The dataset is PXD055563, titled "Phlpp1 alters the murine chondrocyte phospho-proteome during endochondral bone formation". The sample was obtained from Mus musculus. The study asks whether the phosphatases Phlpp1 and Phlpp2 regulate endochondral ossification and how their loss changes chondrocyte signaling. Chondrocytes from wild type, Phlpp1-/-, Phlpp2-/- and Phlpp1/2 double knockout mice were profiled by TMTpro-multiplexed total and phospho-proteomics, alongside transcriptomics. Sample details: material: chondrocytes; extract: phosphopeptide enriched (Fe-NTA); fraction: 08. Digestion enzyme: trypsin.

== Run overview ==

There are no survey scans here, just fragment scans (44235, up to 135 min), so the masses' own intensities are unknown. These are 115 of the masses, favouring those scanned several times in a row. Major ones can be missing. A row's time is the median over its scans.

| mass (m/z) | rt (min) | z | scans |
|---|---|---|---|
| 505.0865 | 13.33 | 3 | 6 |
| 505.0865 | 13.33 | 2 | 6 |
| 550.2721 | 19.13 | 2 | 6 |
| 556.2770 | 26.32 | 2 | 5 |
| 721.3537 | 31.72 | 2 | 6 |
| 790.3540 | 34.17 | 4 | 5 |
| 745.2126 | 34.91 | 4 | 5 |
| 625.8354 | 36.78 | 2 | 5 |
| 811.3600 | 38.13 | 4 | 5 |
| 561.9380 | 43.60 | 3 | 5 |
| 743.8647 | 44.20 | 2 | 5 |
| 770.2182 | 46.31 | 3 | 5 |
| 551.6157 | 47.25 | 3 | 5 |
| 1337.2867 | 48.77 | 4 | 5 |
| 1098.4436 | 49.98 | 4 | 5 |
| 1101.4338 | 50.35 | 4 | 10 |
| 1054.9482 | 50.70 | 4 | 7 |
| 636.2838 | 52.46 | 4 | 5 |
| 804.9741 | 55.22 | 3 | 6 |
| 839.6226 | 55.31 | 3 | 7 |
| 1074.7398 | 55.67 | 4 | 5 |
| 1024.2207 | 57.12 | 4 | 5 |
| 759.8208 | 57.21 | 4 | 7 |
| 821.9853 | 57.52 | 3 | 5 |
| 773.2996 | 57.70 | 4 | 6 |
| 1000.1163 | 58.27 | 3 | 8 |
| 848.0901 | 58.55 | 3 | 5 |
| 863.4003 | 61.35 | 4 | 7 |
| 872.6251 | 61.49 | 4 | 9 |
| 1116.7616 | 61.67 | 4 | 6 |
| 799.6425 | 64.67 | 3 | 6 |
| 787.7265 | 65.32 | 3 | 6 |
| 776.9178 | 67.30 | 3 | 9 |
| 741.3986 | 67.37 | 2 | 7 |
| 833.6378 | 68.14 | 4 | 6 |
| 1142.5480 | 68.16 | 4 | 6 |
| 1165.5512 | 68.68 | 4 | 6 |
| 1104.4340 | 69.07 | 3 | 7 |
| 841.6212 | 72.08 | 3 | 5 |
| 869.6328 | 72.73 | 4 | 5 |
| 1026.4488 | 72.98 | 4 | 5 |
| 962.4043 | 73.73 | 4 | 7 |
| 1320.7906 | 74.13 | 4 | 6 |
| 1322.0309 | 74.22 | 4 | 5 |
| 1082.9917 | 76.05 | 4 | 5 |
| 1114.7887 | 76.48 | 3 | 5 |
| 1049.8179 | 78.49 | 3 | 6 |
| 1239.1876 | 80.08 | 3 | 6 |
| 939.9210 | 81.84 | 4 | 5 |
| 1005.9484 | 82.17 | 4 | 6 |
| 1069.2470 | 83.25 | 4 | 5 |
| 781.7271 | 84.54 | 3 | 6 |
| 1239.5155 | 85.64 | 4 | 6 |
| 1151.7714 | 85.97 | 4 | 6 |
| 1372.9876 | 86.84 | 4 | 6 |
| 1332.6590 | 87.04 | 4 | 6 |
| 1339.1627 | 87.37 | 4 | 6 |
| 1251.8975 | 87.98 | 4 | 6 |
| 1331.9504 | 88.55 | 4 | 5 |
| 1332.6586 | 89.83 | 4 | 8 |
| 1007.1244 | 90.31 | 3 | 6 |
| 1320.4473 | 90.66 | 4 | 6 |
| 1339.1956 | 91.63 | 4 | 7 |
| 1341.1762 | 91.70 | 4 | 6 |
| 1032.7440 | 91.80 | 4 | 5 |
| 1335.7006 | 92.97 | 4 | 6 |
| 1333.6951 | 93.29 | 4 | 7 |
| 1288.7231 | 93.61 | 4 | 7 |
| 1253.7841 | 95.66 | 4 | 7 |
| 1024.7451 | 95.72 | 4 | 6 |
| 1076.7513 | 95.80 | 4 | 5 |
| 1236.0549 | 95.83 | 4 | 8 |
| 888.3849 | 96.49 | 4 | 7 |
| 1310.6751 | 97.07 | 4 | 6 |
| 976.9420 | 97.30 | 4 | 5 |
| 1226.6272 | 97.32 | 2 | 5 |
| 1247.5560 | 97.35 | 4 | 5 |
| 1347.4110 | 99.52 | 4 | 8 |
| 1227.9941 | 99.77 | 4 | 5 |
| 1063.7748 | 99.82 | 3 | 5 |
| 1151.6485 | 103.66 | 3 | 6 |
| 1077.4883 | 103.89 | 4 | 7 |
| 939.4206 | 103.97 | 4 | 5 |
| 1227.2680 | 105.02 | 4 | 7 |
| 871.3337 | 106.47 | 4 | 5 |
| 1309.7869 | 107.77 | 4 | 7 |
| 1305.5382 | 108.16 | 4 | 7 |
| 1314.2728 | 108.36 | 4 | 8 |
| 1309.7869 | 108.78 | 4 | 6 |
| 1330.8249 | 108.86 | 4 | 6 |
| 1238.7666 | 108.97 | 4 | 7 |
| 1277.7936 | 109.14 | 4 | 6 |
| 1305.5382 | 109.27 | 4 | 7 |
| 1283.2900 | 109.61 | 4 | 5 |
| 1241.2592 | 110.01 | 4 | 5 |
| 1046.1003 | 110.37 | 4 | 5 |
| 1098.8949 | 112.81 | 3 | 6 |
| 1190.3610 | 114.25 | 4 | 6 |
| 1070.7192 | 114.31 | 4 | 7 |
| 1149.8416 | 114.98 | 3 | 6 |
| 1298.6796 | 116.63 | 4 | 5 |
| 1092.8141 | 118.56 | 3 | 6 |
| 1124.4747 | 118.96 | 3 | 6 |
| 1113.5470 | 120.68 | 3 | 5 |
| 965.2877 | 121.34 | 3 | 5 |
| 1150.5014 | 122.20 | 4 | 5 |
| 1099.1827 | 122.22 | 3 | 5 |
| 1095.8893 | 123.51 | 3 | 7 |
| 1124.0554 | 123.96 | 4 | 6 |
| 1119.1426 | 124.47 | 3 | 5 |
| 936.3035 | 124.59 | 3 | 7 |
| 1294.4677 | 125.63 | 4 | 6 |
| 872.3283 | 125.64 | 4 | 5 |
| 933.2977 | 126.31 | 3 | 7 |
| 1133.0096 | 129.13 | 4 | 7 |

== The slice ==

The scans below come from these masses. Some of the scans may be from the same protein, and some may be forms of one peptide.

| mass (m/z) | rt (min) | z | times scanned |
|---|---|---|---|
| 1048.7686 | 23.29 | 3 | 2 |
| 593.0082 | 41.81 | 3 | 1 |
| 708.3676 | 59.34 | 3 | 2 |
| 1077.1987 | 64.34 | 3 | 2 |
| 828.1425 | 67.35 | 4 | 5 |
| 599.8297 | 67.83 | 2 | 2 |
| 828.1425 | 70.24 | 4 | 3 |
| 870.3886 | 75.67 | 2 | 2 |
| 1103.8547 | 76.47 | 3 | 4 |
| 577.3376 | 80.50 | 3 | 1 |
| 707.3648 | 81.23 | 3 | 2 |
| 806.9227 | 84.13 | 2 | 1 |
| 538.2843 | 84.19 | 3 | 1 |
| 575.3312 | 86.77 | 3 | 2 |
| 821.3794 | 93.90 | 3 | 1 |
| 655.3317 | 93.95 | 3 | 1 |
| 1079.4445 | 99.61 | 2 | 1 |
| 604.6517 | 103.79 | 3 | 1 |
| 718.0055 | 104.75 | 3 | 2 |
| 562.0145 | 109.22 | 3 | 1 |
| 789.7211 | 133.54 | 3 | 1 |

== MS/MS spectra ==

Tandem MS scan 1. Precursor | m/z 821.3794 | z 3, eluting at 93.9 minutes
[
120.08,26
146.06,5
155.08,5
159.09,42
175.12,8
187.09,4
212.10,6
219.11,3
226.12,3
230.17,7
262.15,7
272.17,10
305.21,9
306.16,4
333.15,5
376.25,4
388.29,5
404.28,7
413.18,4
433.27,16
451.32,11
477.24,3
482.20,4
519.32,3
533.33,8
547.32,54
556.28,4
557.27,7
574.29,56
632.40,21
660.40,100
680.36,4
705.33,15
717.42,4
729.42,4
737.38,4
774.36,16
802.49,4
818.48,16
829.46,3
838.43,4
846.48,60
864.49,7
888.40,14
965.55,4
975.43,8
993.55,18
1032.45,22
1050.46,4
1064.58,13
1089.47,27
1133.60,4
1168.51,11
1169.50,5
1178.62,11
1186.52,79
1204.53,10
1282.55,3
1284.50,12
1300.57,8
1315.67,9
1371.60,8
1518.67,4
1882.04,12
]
Fragment ions: 120.08 [imm(F)], 155.08 [internal PG], 159.09 [imm(W)], 175.12 [y1], 212.10 [internal NP], 219.11 [internal FA], 262.15 [y2], 305.21 [whole tag], 333.15 [internal FAN], 413.18 [internal PGGSN], 433.27 [b1], 477.24 [y4], 519.32 [a2], 547.32 [b2], 556.28 [y5-H2O], 557.27 [y5-NH3], 574.29 [y5], 632.40 [a3], 660.40 [b3], 705.33 [y6], 774.36 [y7-H3PO4], 818.48 [a4], 846.48 [b4], 888.40 [y8-H3PO4], 965.55 [a5], 975.43 [y9-H3PO4], 993.55 [b5], 1032.45 [y10-H3PO4], 1064.58 [b6], 1089.47 [y11-H3PO4], 1178.62 [b7], 1186.52 [y12-H3PO4], 1284.50 [y12], 1300.57 [y13-H3PO4], 1315.67 [b9-NH3], 1371.60 [y14-H3PO4], 1518.67 [y15-H3PO4]
Peptide: [TMTpro]-QNLWFANPGGSNS[Phospho]MPSQSR (prob. 99%)

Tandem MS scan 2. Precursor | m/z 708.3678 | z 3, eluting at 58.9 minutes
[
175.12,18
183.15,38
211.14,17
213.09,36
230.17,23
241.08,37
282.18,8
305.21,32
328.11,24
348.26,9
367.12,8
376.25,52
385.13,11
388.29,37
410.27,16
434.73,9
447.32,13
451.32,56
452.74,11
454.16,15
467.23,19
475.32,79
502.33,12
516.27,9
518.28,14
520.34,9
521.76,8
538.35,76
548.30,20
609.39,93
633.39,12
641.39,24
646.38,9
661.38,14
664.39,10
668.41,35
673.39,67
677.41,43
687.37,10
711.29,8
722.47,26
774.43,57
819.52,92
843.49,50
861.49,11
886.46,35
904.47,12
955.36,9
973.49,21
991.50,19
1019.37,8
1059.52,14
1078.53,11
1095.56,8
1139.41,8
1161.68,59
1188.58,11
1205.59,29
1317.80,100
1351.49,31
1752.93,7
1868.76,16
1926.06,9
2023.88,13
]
Fragment ions: 241.08 [b2-H3PO4], 282.18 [internal PLA], 305.21 [whole tag], 328.11 [b3-H3PO4], 385.13 [b4-H3PO4], 410.27 [y5²⁺], 451.32 [y1], 452.74 [b6-H3PO4²⁺], 520.34 [y2-H2O], 538.35 [y2], 609.39 [y3], 664.39 [internal SGSK[TMTpro]], 722.47 [y4], 819.52 [y5], 904.47 [b6-H3PO4], 991.50 [b7-H3PO4], 1078.53 [b8-H3PO4]
Peptide: [Acetyl]-S[Phospho]ESGSK[TMTpro]SSQPLASK[TMTpro] (prob. 60%); else [Acetyl]-SES[Phospho]GSK[TMTpro]SSQPLASK[TMTpro] (prob. 30%); else [Acetyl]-SESGS[Phospho]K[TMTpro]SSQPLASK[TMTpro] (prob. 5%)

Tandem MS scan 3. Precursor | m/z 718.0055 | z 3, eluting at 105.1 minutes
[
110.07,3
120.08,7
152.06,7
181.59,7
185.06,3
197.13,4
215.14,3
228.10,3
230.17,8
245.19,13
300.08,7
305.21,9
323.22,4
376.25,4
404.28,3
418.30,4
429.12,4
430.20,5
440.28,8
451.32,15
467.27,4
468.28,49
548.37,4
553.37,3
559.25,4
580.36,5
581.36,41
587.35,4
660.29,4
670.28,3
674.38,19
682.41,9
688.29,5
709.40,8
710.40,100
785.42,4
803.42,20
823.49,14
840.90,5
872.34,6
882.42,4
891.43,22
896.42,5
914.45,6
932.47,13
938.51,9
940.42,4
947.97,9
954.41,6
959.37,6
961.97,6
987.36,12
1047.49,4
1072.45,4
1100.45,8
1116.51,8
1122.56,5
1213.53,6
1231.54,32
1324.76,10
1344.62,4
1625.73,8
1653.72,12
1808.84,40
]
Fragment ions: 245.19 [y2], 305.21 [whole tag], 430.20 [internal ESRG], 440.28 [a1], 468.28 [b1], 553.37 [a2], 581.36 [b2], 587.35 [y5], 674.38 [y6], 682.41 [a3], 710.40 [b3], 785.42 [y7-H2O], 803.42 [y7], 823.49 [b4], 840.90 [b12-H3PO4²⁺], 932.47 [y8], 938.51 [b5], 954.41 [b13²⁺], 961.97 [b14-H3PO4²⁺], 1047.49 [y9], 1116.51 [y10-H3PO4], 1122.56 [b7-H3PO4], 1231.54 [y11-H3PO4], 1344.62 [y12-H3PO4]
Peptide: [TMTpro]-YLEIDS[Phospho]DEESRGELL (prob. 99%)

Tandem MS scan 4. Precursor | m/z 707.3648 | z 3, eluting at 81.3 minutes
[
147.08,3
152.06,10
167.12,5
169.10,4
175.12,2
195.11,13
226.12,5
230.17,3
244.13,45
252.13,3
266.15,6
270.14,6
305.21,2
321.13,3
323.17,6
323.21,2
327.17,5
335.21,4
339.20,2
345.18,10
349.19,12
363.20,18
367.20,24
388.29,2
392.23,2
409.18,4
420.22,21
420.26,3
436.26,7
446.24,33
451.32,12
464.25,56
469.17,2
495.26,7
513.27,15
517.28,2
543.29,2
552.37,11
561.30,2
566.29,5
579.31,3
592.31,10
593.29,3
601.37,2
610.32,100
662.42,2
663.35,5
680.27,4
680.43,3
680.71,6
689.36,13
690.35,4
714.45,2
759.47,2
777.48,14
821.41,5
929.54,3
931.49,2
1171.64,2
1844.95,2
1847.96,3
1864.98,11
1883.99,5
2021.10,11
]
Fragment ions: 175.12 [y1], 305.21 [whole tag], 601.37 [y5], 714.45 [y6], 929.54 [y8], 1171.64 [y11]
Peptide: [TMTpro]-RSY[Phospho]SAGNASQLELLAR (prob. 75%); else [TMTpro]-RSYS[Phospho]AGNASQLELLAR (prob. 10%)

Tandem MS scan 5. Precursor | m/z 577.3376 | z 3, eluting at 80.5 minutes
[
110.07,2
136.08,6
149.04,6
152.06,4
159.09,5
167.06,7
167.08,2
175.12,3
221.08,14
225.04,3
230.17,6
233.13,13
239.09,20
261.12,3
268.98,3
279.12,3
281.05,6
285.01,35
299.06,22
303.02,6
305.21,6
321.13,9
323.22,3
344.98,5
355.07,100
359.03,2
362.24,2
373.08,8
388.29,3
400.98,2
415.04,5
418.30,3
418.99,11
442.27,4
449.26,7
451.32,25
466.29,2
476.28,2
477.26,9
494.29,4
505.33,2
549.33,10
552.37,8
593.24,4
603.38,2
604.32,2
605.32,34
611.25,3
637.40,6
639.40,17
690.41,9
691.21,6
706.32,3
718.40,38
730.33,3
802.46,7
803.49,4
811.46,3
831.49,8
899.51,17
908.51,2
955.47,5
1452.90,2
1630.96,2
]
Fragment ions: 136.08 [imm(Y)], 305.21 [whole tag], 362.24 [b1], 449.26 [a2], 451.32 [y1], 477.26 [b2], 552.37 [y2], 605.32 [b3], 639.40 [y3], 690.41 [a4], 718.40 [b4], 802.46 [y4], 803.49 [a5], 831.49 [b5], 899.51 [y5]
Peptide: [TMTpro]-GDQLIPYSTK[TMTpro] (prob. 99%)

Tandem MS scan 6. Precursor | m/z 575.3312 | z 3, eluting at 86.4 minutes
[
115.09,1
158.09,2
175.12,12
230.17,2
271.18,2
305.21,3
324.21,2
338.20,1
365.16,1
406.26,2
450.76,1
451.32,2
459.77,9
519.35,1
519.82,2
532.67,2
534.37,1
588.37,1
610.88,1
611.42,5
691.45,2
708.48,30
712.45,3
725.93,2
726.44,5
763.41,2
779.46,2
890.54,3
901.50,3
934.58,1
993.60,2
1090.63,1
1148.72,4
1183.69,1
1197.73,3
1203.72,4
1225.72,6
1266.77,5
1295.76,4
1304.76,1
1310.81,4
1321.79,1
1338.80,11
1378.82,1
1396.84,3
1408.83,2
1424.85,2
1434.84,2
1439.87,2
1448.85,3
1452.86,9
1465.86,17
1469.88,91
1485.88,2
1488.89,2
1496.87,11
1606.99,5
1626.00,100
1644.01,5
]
Fragment ions: 158.09 [y1-NH3], 175.12 [y1], 271.18 [y2-NH3], 305.21 [whole tag], 406.26 [b1], 459.77 [b6-H3PO4²⁺], 519.35 [b2], 519.82 [y9²⁺], 534.37 [internal PPLLL], 588.37 [b3-H3PO4], 610.88 [y11-H3PO4²⁺], 611.42 [y5], 691.45 [y6-NH3], 708.48 [y6], 726.44 [b11-H3PO4²⁺], 934.58 [y8-NH3], 1225.72 [b9-H3PO4], 1338.80 [b10-H3PO4]
Peptide: [TMTpro]-TLS[Phospho]SSRPPLLLR (prob. 95%)

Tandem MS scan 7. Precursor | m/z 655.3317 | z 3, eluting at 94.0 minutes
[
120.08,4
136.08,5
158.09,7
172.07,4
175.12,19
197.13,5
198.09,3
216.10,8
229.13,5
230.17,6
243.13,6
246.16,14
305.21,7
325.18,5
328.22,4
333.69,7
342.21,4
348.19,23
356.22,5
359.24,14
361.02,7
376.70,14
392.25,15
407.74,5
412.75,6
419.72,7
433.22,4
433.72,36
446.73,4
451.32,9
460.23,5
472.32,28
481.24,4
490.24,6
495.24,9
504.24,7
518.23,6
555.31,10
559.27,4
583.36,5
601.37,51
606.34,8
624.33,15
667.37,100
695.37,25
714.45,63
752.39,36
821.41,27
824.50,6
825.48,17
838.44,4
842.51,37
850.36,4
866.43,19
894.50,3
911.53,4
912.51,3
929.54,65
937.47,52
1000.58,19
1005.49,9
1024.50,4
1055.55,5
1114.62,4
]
Fragment ions: 136.08 [imm(Y)], 158.09 [y1-NH3], 172.07 [internal GN], 175.12 [y1], 198.09 [internal SQ-H2O], 216.10 [internal SQ], 229.13 [y2-NH3], 243.13 [internal LE], 246.16 [y2], 305.21 [whole tag], 342.21 [y3-NH3], 356.22 [internal LEL], 359.24 [y3], 392.25 [b1], 412.75 [y7-H2O²⁺], 472.32 [y4], 555.31 [b2], 583.36 [y5-H2O], 601.37 [y5], 624.33 [b3-H3PO4], 695.37 [b4-H3PO4], 714.45 [y6], 752.39 [b5-H3PO4], 824.50 [y7-H2O], 825.48 [y7-NH3], 842.51 [y7], 850.36 [b5], 866.43 [b6-H3PO4], 911.53 [y8-H2O], 912.51 [y8-NH3], 929.54 [y8], 937.47 [b7-H3PO4], 1000.58 [y9], 1024.50 [b8-H3PO4], 1114.62 [y10]
Peptide: [TMTpro]-SYS[Phospho]AGNASQLELLAR (prob. 99%)

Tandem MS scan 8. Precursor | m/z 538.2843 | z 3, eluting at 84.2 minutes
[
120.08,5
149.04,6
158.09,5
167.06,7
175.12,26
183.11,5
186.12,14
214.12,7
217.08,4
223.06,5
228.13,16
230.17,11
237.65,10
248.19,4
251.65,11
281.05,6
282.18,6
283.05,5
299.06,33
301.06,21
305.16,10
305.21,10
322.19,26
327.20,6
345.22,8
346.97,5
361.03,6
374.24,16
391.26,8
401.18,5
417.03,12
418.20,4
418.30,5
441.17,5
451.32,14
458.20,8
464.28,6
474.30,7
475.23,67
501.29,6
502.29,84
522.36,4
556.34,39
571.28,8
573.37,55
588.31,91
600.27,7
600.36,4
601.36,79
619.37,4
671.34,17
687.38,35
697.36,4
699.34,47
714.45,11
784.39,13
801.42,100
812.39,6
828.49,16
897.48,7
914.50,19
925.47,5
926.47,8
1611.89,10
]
Fragment ions: 158.09 [y1-NH3], 175.12 [y1], 186.12 [internal NV-CO], 214.12 [internal NV], 228.13 [internal QV], 305.21 [whole tag], 327.20 [internal VIN], 401.18 [y3-NH3], 418.20 [y3], 458.20 [y4-NH3], 475.23 [y4], 502.29 [b2-H3PO4], 571.28 [y5-NH3], 588.31 [y5], 600.27 [b2], 601.36 [b3-H3PO4], 671.34 [a3], 687.38 [y6], 699.34 [b3], 714.45 [b4-H3PO4], 784.39 [y7-NH3], 801.42 [y7], 828.49 [b5-H3PO4], 897.48 [y8-NH3], 914.50 [y8], 926.47 [b5]
Peptide: [TMTpro]-S[Phospho]QVINVIGNER (prob. 99%)

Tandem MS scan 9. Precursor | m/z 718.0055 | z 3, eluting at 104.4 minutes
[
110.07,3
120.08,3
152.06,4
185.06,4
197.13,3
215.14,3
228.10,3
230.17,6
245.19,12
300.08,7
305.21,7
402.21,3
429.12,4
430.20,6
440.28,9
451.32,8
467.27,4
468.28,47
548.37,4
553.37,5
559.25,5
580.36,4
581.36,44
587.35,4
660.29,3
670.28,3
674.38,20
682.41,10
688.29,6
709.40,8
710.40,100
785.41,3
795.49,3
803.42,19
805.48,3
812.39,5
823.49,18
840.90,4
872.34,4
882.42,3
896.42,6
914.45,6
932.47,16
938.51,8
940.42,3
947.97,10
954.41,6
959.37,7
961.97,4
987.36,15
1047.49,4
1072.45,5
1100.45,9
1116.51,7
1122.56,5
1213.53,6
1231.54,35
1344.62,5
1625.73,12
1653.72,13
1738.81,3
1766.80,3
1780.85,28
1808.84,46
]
The same precursor as scan 3. Recurring here: that scan's b5, b13²⁺, y2, y5, y6, y7, y8 and y9.
Fragment ions: 245.19 [y2], 305.21 [whole tag], 430.20 [internal ESRG], 440.28 [a1], 468.28 [b1], 553.37 [a2], 581.36 [b2], 587.35 [y5], 674.38 [y6], 682.41 [a3], 710.40 [b3], 785.41 [y7-H2O], 795.49 [a4], 803.42 [y7], 805.48 [b4-H2O], 812.39 [b11-H3PO4²⁺], 823.49 [b4], 840.90 [b12-H3PO4²⁺], 932.47 [y8], 938.51 [b5], 954.41 [b13²⁺], 961.97 [b14-H3PO4²⁺], 1047.49 [y9], 1116.51 [y10-H3PO4], 1122.56 [b7-H3PO4], 1231.54 [y11-H3PO4], 1344.62 [y12-H3PO4]
Peptide: [TMTpro]-YLEIDS[Phospho]DEESRGELL (prob. 99%)

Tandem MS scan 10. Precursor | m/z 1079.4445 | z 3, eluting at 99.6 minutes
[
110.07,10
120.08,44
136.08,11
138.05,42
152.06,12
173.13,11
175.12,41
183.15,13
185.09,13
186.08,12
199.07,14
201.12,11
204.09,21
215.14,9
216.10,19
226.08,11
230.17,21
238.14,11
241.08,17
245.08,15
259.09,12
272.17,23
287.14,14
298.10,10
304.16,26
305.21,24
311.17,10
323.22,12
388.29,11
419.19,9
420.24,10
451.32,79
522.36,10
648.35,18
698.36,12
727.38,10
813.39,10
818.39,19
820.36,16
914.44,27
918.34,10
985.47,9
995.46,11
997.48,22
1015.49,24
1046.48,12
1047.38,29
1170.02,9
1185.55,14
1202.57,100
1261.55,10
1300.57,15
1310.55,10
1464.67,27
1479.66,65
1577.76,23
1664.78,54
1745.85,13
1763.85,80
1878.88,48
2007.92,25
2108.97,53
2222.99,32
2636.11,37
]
Fragment ions: 120.08 [imm(F)], 173.13 [internal LS-CO], 175.12 [y1], 201.12 [internal LS], 216.10 [internal SQ], 241.08 [internal EE-H2O], 245.08 [internal ED], 259.09 [internal EE], 272.17 [y2], 287.14 [b2], 727.38 [y6-NH3], 985.47 [y8-NH3], 995.46 [y17-H2O²⁺], 1046.48 [y18-NH3²⁺], 1170.02 [y20²⁺], 1185.55 [y10-NH3], 1202.57 [y10], 1261.55 [y22-H3PO4²⁺], 1300.57 [y11-NH3], 1464.67 [y12], 1577.76 [y13], 1664.78 [y14], 1745.85 [y15-H2O], 1763.85 [y15], 1878.88 [y16], 2007.92 [y17], 2108.97 [y18]
Peptide: [Acetyl]-MLSQDS[Phospho]NDDTEDVSLFDAEEETTNRPR (prob. 95%)

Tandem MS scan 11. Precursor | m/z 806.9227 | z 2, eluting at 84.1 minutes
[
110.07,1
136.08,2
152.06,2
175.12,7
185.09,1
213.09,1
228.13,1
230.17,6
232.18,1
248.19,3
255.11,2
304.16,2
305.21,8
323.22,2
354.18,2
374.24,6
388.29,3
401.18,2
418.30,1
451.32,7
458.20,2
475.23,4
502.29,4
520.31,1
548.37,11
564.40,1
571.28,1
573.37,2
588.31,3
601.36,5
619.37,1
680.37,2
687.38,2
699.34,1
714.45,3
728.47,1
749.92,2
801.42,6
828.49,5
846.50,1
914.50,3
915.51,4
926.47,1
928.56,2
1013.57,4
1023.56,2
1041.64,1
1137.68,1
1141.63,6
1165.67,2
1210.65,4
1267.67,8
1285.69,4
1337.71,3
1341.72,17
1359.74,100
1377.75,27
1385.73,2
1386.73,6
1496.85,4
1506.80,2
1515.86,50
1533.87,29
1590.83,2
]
Same neutral mass as scan 8, in a different charge state and at about the same time. Shared peaks include scan 8's b3, b5, y1, y4, y5, y6, y7 and y8.
Fragment ions: 175.12 [y1], 304.16 [y2], 305.21 [whole tag], 401.18 [y3-NH3], 458.20 [y4-NH3], 475.23 [y4], 502.29 [b2-H3PO4], 571.28 [y5-NH3], 588.31 [y5], 601.36 [b3-H3PO4], 687.38 [y6], 699.34 [b3], 714.45 [b4-H3PO4], 801.42 [y7], 828.49 [b5-H3PO4], 914.50 [y8], 926.47 [b5], 1013.57 [y9], 1141.63 [y10]
Peptide: [TMTpro]-S[Phospho]QVINVIGNER (prob. 99%)

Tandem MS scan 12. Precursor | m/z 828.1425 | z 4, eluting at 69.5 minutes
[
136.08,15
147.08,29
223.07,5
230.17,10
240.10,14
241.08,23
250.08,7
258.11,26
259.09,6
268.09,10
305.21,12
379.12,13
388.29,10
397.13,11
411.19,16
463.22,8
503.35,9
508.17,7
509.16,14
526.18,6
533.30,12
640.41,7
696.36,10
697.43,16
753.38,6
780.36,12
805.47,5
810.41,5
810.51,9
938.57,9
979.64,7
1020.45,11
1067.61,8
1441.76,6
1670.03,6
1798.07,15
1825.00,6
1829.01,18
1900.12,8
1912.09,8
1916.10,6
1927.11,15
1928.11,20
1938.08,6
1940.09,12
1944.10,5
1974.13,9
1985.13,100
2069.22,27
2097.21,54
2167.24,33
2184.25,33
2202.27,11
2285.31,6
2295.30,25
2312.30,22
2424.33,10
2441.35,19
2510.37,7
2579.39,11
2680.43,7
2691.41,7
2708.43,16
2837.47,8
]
Fragment ions: 147.08 [y1], 258.11 [y2-H2O], 259.09 [y2-NH3], 305.21 [whole tag], 979.64 [b3], 1670.03 [b6], 1900.12 [a8], 1928.11 [b8], 1985.13 [b9], 2167.24 [b11-H3PO4], 2295.30 [b12-H3PO4], 2424.33 [b13-H3PO4]
Peptide: [TMTpro]-K[TMTpro]LEK[TMTpro]EEEEGIS[Phospho]QESS[Phospho]EEEQ (prob. 40%); else [TMTpro]-K[TMTpro]LEK[TMTpro]EEEEGIS[Phospho]QES[Phospho]SEEEQ (prob. 40%); else [TMTpro]-K[TMTpro]LEK[TMTpro]EEEEGISQES[Phospho]S[Phospho]EEEQ (prob. 10%)

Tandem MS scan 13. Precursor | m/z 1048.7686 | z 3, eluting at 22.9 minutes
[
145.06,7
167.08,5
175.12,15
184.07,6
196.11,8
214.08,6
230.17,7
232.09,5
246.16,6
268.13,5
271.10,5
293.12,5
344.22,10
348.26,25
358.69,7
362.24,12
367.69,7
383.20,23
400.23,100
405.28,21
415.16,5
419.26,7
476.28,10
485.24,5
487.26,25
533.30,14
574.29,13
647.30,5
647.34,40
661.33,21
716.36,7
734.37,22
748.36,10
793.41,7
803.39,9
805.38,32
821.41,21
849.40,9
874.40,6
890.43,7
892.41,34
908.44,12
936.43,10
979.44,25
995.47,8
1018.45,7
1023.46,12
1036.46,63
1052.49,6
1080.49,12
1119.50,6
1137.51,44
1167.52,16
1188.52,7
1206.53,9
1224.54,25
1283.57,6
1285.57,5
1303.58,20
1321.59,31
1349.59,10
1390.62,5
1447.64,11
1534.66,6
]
Fragment ions: -
Peptide: unassigned

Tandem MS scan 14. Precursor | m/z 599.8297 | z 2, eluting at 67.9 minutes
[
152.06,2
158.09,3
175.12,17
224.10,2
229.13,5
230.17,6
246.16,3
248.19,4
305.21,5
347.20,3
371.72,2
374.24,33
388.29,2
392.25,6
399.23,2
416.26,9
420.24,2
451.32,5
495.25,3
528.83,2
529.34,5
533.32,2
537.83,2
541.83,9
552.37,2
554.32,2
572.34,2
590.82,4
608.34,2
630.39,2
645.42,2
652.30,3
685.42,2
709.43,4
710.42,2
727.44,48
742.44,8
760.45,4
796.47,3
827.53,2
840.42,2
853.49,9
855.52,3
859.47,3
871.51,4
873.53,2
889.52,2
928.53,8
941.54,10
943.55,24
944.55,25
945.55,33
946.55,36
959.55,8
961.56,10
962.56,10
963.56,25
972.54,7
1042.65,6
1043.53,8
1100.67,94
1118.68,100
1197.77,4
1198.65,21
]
Fragment ions: 158.09 [y1-NH3], 175.12 [y1], 229.13 [y2-NH3], 246.16 [y2], 305.21 [whole tag], 399.23 [y4-NH3], 416.26 [y4], 529.34 [y5], 572.34 [b3-H3PO4], 590.82 [precursor-H2O²⁺], 630.39 [y6], 652.30 [b3-H2O], 685.42 [b4-H3PO4], 709.43 [y7-H2O], 710.42 [y7-NH3], 727.44 [y7], 742.44 [b5-H3PO4], 840.42 [b5], 855.52 [b6-H3PO4], 1198.65 [precursor]
Peptide: [TMTpro]-S[Phospho]PTLGIAR (prob. 99%)

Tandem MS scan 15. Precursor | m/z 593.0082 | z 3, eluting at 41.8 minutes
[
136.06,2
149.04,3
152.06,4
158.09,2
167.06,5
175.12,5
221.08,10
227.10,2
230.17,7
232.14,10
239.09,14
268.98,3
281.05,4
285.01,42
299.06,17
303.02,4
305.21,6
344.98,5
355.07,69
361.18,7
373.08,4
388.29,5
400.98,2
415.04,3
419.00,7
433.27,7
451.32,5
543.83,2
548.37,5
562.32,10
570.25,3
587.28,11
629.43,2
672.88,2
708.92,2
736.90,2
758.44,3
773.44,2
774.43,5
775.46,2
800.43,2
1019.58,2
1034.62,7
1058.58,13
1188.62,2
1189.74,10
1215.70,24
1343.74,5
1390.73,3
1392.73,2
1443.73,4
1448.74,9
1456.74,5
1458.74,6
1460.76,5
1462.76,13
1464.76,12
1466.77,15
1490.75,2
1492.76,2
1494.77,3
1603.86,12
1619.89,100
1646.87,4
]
Fragment ions: 158.09 [y1-NH3], 175.12 [y1], 232.14 [y2], 305.21 [whole tag], 361.18 [y3], 433.27 [b1], 562.32 [b2], 570.25 [y5-NH3], 587.28 [y5], 672.88 [y9²⁺], 708.92 [b7²⁺], 758.44 [b4], 773.44 [b8²⁺], 1019.58 [y6], 1215.70 [y8]
Peptide: [TMTpro]-QEPVK[TMTpro]PEEGR (prob. 99%)

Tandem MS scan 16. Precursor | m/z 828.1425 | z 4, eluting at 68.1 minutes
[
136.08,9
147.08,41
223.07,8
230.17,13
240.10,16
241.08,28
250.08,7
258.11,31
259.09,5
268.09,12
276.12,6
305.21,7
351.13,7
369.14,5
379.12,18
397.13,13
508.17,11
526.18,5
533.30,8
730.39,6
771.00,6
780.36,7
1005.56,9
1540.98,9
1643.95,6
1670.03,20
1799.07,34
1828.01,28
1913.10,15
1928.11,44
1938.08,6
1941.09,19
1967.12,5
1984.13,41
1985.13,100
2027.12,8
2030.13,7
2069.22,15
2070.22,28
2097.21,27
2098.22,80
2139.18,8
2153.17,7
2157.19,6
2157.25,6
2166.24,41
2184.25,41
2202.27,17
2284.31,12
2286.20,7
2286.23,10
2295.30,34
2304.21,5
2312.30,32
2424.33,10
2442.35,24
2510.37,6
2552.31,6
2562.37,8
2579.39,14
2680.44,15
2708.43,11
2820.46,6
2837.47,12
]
Fragment ions: 147.08 [y1], 258.11 [y2-H2O], 259.09 [y2-NH3], 276.12 [y2], 305.21 [whole tag], 771.00 [b5²⁺], 1540.98 [b5], 1670.03 [b6], 1799.07 [b7], 1928.11 [b8], 1967.12 [b9-H2O], 1985.13 [b9], 2070.22 [a10], 2098.22 [b10], 2295.30 [b12-H2O], 2424.33 [b13-H2O], 2442.35 [b13]
Peptide: [TMTpro]-K[TMTpro]LEK[TMTpro]EEEEGISQES[Phospho]S[Phospho]EEEQ (prob. 40%); else [TMTpro]-K[TMTpro]LEK[TMTpro]EEEEGIS[Phospho]QESS[Phospho]EEEQ (prob. 30%); else [TMTpro]-K[TMTpro]LEK[TMTpro]EEEEGIS[Phospho]QES[Phospho]SEEEQ (prob. 25%)

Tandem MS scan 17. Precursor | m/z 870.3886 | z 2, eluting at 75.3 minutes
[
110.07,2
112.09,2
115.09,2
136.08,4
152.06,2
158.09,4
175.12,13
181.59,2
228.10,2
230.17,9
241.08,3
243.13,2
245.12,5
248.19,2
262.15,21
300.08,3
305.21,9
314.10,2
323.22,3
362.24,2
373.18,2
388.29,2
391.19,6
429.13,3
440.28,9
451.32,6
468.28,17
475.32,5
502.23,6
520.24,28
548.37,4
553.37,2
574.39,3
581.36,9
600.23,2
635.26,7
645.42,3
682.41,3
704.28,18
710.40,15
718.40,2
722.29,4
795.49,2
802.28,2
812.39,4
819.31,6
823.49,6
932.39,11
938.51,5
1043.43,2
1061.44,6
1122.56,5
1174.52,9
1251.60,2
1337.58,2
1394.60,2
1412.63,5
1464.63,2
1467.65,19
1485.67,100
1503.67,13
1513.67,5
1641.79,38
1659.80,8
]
Relative to scan 3, the neutral mass is about 412.23 Da lighter. The peaks in common include that scan's b1, b2, b3, b4 and b5. Moved by the same mass: that scan's y5 to 175.12 (y1 here), y6 to 262.15 (y2 here), y7 to 391.19 (y3 here), y8 to 520.24 (y4 here), y9 to 635.26 (y5 here).
Fragment ions: 112.09 [imm(R-NH3)], 136.08 [imm(Y)], 158.09 [y1-NH3], 175.12 [y1], 243.13 [internal LE], 245.12 [y2-NH3], 262.15 [y2], 305.21 [whole tag], 373.18 [y3-H2O], 391.19 [y3], 440.28 [a1], 468.28 [b1], 502.23 [y4-H2O], 520.24 [y4], 553.37 [a2], 581.36 [b2], 635.26 [y5], 682.41 [a3], 704.28 [y6-H3PO4], 710.40 [b3], 795.49 [a4], 819.31 [y7-H3PO4], 823.49 [b4], 932.39 [y8-H3PO4], 938.51 [b5], 1061.44 [y9-H3PO4], 1122.56 [b7-H3PO4], 1174.52 [y10-H3PO4], 1251.60 [b8-H3PO4]
Peptide: [TMTpro]-YLEIDS[Phospho]DEESR (prob. 99%)

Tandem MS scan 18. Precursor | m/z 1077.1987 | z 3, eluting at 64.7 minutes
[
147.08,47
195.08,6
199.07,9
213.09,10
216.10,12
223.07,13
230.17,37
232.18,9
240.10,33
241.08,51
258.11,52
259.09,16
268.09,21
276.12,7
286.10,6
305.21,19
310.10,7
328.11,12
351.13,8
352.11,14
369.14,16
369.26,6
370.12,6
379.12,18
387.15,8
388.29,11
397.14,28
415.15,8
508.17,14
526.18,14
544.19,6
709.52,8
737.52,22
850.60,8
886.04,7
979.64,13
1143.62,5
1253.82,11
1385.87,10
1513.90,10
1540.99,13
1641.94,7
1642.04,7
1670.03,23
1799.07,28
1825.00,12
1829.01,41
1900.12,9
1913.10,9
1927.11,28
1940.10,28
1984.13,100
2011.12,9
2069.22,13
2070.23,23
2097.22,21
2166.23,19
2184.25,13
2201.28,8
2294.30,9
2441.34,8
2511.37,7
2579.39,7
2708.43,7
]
Fragment ions: 147.08 [y1], 258.11 [y2-H2O], 259.09 [y2-NH3], 276.12 [y2], 305.21 [whole tag], 369.26 [b1²⁺], 387.15 [y3-H2O], 709.52 [a1], 737.52 [b1], 850.60 [b2], 979.64 [b3], 1540.99 [b5], 1642.04 [a6], 1670.03 [b6], 1799.07 [b7], 2511.37 [b14-H3PO4]
Peptide: [TMTpro]-K[TMTpro]LEK[TMTpro]EEEEGIS[Phospho]QESSEEEQ (prob. 40%); else [TMTpro]-K[TMTpro]LEK[TMTpro]EEEEGISQES[Phospho]SEEEQ (prob. 35%); else [TMTpro]-K[TMTpro]LEK[TMTpro]EEEEGISQESS[Phospho]EEEQ (prob. 20%)

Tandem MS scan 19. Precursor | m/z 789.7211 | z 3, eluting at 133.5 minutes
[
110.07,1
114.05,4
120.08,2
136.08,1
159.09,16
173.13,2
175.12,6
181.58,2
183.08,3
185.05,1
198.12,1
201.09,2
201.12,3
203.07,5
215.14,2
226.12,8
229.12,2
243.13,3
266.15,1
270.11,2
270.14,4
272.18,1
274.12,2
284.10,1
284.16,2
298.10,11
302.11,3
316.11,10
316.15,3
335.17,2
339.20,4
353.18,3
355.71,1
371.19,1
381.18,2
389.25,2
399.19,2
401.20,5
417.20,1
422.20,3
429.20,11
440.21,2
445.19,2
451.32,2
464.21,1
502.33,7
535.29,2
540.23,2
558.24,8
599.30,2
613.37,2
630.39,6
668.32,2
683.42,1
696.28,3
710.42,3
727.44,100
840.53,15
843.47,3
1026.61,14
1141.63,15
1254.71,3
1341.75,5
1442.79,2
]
Fragment ions: 114.05 [b1], 159.09 [imm(W)], 173.13 [internal SI-CO], 175.12 [y1], 183.08 [b2-H2O], 185.05 [internal SD-H2O], 198.12 [internal PQ-CO], 201.09 [b2], 201.12 [internal SI], 203.07 [internal SD], 215.14 [internal LT], 226.12 [internal PQ], 229.12 [internal DL], 243.13 [internal LE], 274.12 [internal DW-CO], 298.10 [b3-H2O], 302.11 [internal DW], 316.11 [b3], 316.15 [internal SDL], 339.20 [internal LPQ], 355.71 [y6-NH3²⁺], 389.25 [y3], 401.20 [a4], 417.20 [internal TSID], 429.20 [b4], 445.19 [internal SDLE], 502.33 [y4], 540.23 [b5-H2O], 558.24 [b5], 613.37 [y5-NH3], 630.39 [y5], 710.42 [y6-NH3], 727.44 [y6], 840.53 [y7], 1026.61 [y8], 1141.63 [y9], 1254.71 [y10], 1341.75 [y11], 1442.79 [y12]
Peptide: [Acetyl]-ASDLESS[Phospho]LTSIDWLPQLTLR (prob. 60%); else [Acetyl]-ASDLES[Phospho]SLTSIDWLPQLTLR (prob. 30%)

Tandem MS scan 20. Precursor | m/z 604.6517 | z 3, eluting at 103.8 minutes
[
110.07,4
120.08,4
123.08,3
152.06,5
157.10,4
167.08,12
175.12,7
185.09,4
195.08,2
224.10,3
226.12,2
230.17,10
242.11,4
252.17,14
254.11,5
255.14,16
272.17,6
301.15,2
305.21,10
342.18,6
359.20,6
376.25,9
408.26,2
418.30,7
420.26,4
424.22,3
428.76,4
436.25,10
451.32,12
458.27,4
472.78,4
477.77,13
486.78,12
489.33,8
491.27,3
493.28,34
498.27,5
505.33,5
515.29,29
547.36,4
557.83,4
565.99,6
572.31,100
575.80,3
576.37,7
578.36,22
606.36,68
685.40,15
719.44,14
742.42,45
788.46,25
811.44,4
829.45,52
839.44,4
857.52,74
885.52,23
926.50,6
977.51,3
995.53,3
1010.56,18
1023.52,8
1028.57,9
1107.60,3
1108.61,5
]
Fragment ions: 157.10 [internal GV], 167.08 [internal PS-H2O], 175.12 [y1], 185.09 [internal PS], 224.10 [internal PSG-H2O], 242.11 [internal PSG], 255.14 [y2-NH3], 272.17 [y2], 301.15 [internal GGVS], 305.21 [whole tag], 342.18 [y3-NH3], 359.20 [y3], 408.26 [a1], 436.25 [b1], 458.27 [y4], 493.28 [b2], 498.27 [y5-NH3], 515.29 [y5], 572.31 [y6], 578.36 [a3], 606.36 [b3], 685.40 [y7], 719.44 [b4], 742.42 [y8], 788.46 [b5-H3PO4], 811.44 [y9-H2O], 829.45 [y9], 885.52 [b6-H3PO4], 926.50 [y10], 995.53 [y11-H3PO4], 1108.61 [y12-H3PO4]
Peptide: [TMTpro]-MGLLS[Phospho]PSGIGGVSPR (prob. 99%)

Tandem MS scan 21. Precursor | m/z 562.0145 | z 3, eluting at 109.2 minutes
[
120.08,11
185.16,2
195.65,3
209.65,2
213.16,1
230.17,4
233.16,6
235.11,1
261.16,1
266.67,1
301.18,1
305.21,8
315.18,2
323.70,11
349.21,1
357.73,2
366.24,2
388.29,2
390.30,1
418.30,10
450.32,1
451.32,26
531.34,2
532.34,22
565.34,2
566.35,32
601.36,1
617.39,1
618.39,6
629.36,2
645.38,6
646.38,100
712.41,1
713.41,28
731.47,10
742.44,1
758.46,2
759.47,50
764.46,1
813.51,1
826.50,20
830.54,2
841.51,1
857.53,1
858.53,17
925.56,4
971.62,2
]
Fragment ions: 120.08 [imm(F)], 185.16 [internal LV-CO], 213.16 [internal LV], 233.16 [internal LF-CO], 261.16 [internal LF], 305.21 [whole tag], 390.30 [a1], 418.30 [b1], 451.32 [y1], 532.34 [b2], 566.35 [y2], 618.39 [a3], 629.36 [b3-NH3], 646.38 [b3], 713.41 [y3], 731.47 [a4], 742.44 [b4-NH3], 759.47 [b4], 826.50 [y4], 830.54 [a5], 841.51 [b5-NH3], 858.53 [b5], 925.56 [y5], 971.62 [b6]
Peptide: [TMTpro]-LNNLVLFDK[TMTpro] (prob. 99%)

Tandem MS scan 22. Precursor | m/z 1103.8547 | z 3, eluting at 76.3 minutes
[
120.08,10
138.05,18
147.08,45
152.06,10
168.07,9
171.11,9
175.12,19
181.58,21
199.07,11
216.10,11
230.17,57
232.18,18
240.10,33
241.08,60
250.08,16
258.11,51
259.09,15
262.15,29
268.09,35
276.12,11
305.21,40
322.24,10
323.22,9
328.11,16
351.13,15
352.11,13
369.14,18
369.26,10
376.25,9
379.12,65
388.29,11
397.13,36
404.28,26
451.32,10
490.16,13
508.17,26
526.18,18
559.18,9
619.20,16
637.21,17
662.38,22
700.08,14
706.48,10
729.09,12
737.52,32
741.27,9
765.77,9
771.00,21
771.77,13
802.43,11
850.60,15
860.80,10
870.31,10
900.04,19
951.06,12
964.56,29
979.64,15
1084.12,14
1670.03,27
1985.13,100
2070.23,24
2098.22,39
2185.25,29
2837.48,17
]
Fragment ions: 147.08 [y1], 258.11 [y2-H2O], 259.09 [y2-NH3], 276.12 [y2], 305.21 [whole tag], 369.26 [b1²⁺], 706.48 [b4²⁺], 737.52 [b1], 771.00 [b5²⁺], 850.60 [b2], 900.04 [b7²⁺], 964.56 [b8²⁺], 979.64 [b3], 1084.12 [b11-H3PO4²⁺], 1670.03 [b6], 1985.13 [b9], 2070.23 [a10], 2098.22 [b10]
Peptide: [TMTpro]-K[TMTpro]LEK[TMTpro]EEEEGIS[Phospho]QESS[Phospho]EEEQ (prob. 45%); else [TMTpro]-K[TMTpro]LEK[TMTpro]EEEEGIS[Phospho]QES[Phospho]SEEEQ (prob. 35%); else [TMTpro]-K[TMTpro]LEK[TMTpro]EEEEGISQES[Phospho]S[Phospho]EEEQ (prob. 15%)

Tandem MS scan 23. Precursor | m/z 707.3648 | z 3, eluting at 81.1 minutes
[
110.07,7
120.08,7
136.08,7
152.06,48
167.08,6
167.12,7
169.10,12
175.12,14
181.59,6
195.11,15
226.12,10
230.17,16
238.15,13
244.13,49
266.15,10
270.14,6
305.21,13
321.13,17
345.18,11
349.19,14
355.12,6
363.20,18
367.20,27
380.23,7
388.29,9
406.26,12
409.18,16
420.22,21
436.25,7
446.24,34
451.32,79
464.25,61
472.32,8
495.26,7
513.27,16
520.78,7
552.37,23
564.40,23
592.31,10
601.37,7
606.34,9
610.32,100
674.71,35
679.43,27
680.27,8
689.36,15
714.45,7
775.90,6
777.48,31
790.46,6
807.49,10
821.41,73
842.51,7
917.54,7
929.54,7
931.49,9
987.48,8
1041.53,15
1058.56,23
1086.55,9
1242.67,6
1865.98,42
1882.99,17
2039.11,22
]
Fragment ions: 136.08 [imm(Y)], 175.12 [y1], 305.21 [whole tag], 472.32 [y4], 601.37 [y5], 674.71 [precursor-H3PO4³⁺], 714.45 [y6], 775.90 [b12-H3PO4²⁺], 842.51 [y7], 929.54 [y8], 1242.67 [y12]
Peptide: [TMTpro]-RSYS[Phospho]AGNASQLELLAR (prob. 50%); else [TMTpro]-RSY[Phospho]SAGNASQLELLAR (prob. 20%); else [TMTpro]-RSYSAGNAS[Phospho]QLELLAR (prob. 10%); else [TMTpro]-RS[Phospho]YSAGNASQLELLAR (prob. 5%)

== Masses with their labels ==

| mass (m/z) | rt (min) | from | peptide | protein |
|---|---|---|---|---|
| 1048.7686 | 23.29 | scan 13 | unknown | - |
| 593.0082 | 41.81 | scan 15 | [TMTpro]-QEPVK[TMTpro]PEEGR | Rhoa |
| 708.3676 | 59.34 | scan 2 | [Acetyl]-S[Phospho]ESGSK[TMTpro]SSQPLASK[TMTpro] (site uncertain) | Hmga1 |
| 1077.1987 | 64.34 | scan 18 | [TMTpro]-K[TMTpro]LEK[TMTpro]EEEEGIS[Phospho]QESSEEEQ (site uncertain) | Hmga1 |
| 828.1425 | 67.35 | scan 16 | [TMTpro]-K[TMTpro]LEK[TMTpro]EEEEGISQES[Phospho]S[Phospho]EEEQ (site uncertain) | Hmga1 |
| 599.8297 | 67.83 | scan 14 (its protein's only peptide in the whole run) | [TMTpro]-S[Phospho]PTLGIAR | Cdca3 (rests on one peptide) |
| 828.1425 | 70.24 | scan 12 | [TMTpro]-K[TMTpro]LEK[TMTpro]EEEEGIS[Phospho]QESS[Phospho]EEEQ (site uncertain) | Hmga1 |
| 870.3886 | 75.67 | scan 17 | [TMTpro]-YLEIDS[Phospho]DEESR | Sdad1 |
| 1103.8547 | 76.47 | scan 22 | [TMTpro]-K[TMTpro]LEK[TMTpro]EEEEGIS[Phospho]QESS[Phospho]EEEQ (site uncertain) | Hmga1 |
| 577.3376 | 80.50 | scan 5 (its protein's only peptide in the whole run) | [TMTpro]-GDQLIPYSTK[TMTpro] | Tmem43 (rests on one peptide) |
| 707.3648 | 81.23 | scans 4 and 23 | [TMTpro]-RSY[Phospho]SAGNASQLELLAR (site uncertain) | Kank1 |
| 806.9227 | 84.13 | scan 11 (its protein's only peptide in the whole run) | [TMTpro]-S[Phospho]QVINVIGNER | Dock1 (rests on one peptide) |
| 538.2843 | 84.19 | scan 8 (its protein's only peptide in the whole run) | [TMTpro]-S[Phospho]QVINVIGNER | Dock1 (rests on one peptide) |
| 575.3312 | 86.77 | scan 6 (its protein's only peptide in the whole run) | [TMTpro]-TLS[Phospho]SSRPPLLLR | Eef2k (rests on one peptide) |
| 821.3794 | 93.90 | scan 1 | [TMTpro]-QNLWFANPGGSNS[Phospho]MPSQSR | Samd4b |
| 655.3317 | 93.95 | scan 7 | [TMTpro]-SYS[Phospho]AGNASQLELLAR | Kank1 |
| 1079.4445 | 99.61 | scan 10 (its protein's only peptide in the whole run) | [Acetyl]-MLSQDS[Phospho]NDDTEDVSLFDAEEETTNRPR | Tvp23b (rests on one peptide) |
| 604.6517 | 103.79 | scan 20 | [TMTpro]-MGLLS[Phospho]PSGIGGVSPR | Samd4b |
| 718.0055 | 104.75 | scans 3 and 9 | [TMTpro]-YLEIDS[Phospho]DEESRGELL | Sdad1 |
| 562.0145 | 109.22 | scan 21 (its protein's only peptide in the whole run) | [TMTpro]-LNNLVLFDK[TMTpro] | Rps25 (rests on one peptide) |
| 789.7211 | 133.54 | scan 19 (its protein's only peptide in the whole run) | [Acetyl]-ASDLESS[Phospho]LTSIDWLPQLTLR (site uncertain) | Foxj2 (rests on one peptide) |

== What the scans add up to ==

- Scans 1 and 20: 2 peptides of Protein Smaug homolog 2 (Samd4b, Q80XS6). These scans cover residues 581-595 and 609-627 of its 687 residues.
- Scans 2, 12, 16, 18 and 22: 2 peptides of High mobility group protein HMG-I/HMG-Y (Hmga1, P17095). These scans cover residues 2-15 and 89-107 of its 107 residues.
- Scans 3, 9 and 17: 2 peptides of Protein SDA1 homolog (Sdad1, Q80UZ2). These scans cover residues 580-594 of its 687 residues.
- Scans 4, 7 and 23: 2 peptides of KN motif and ankyrin repeat domains 1 (Kank1, E9Q238). These scans cover residues 322-337 of its 1360 residues.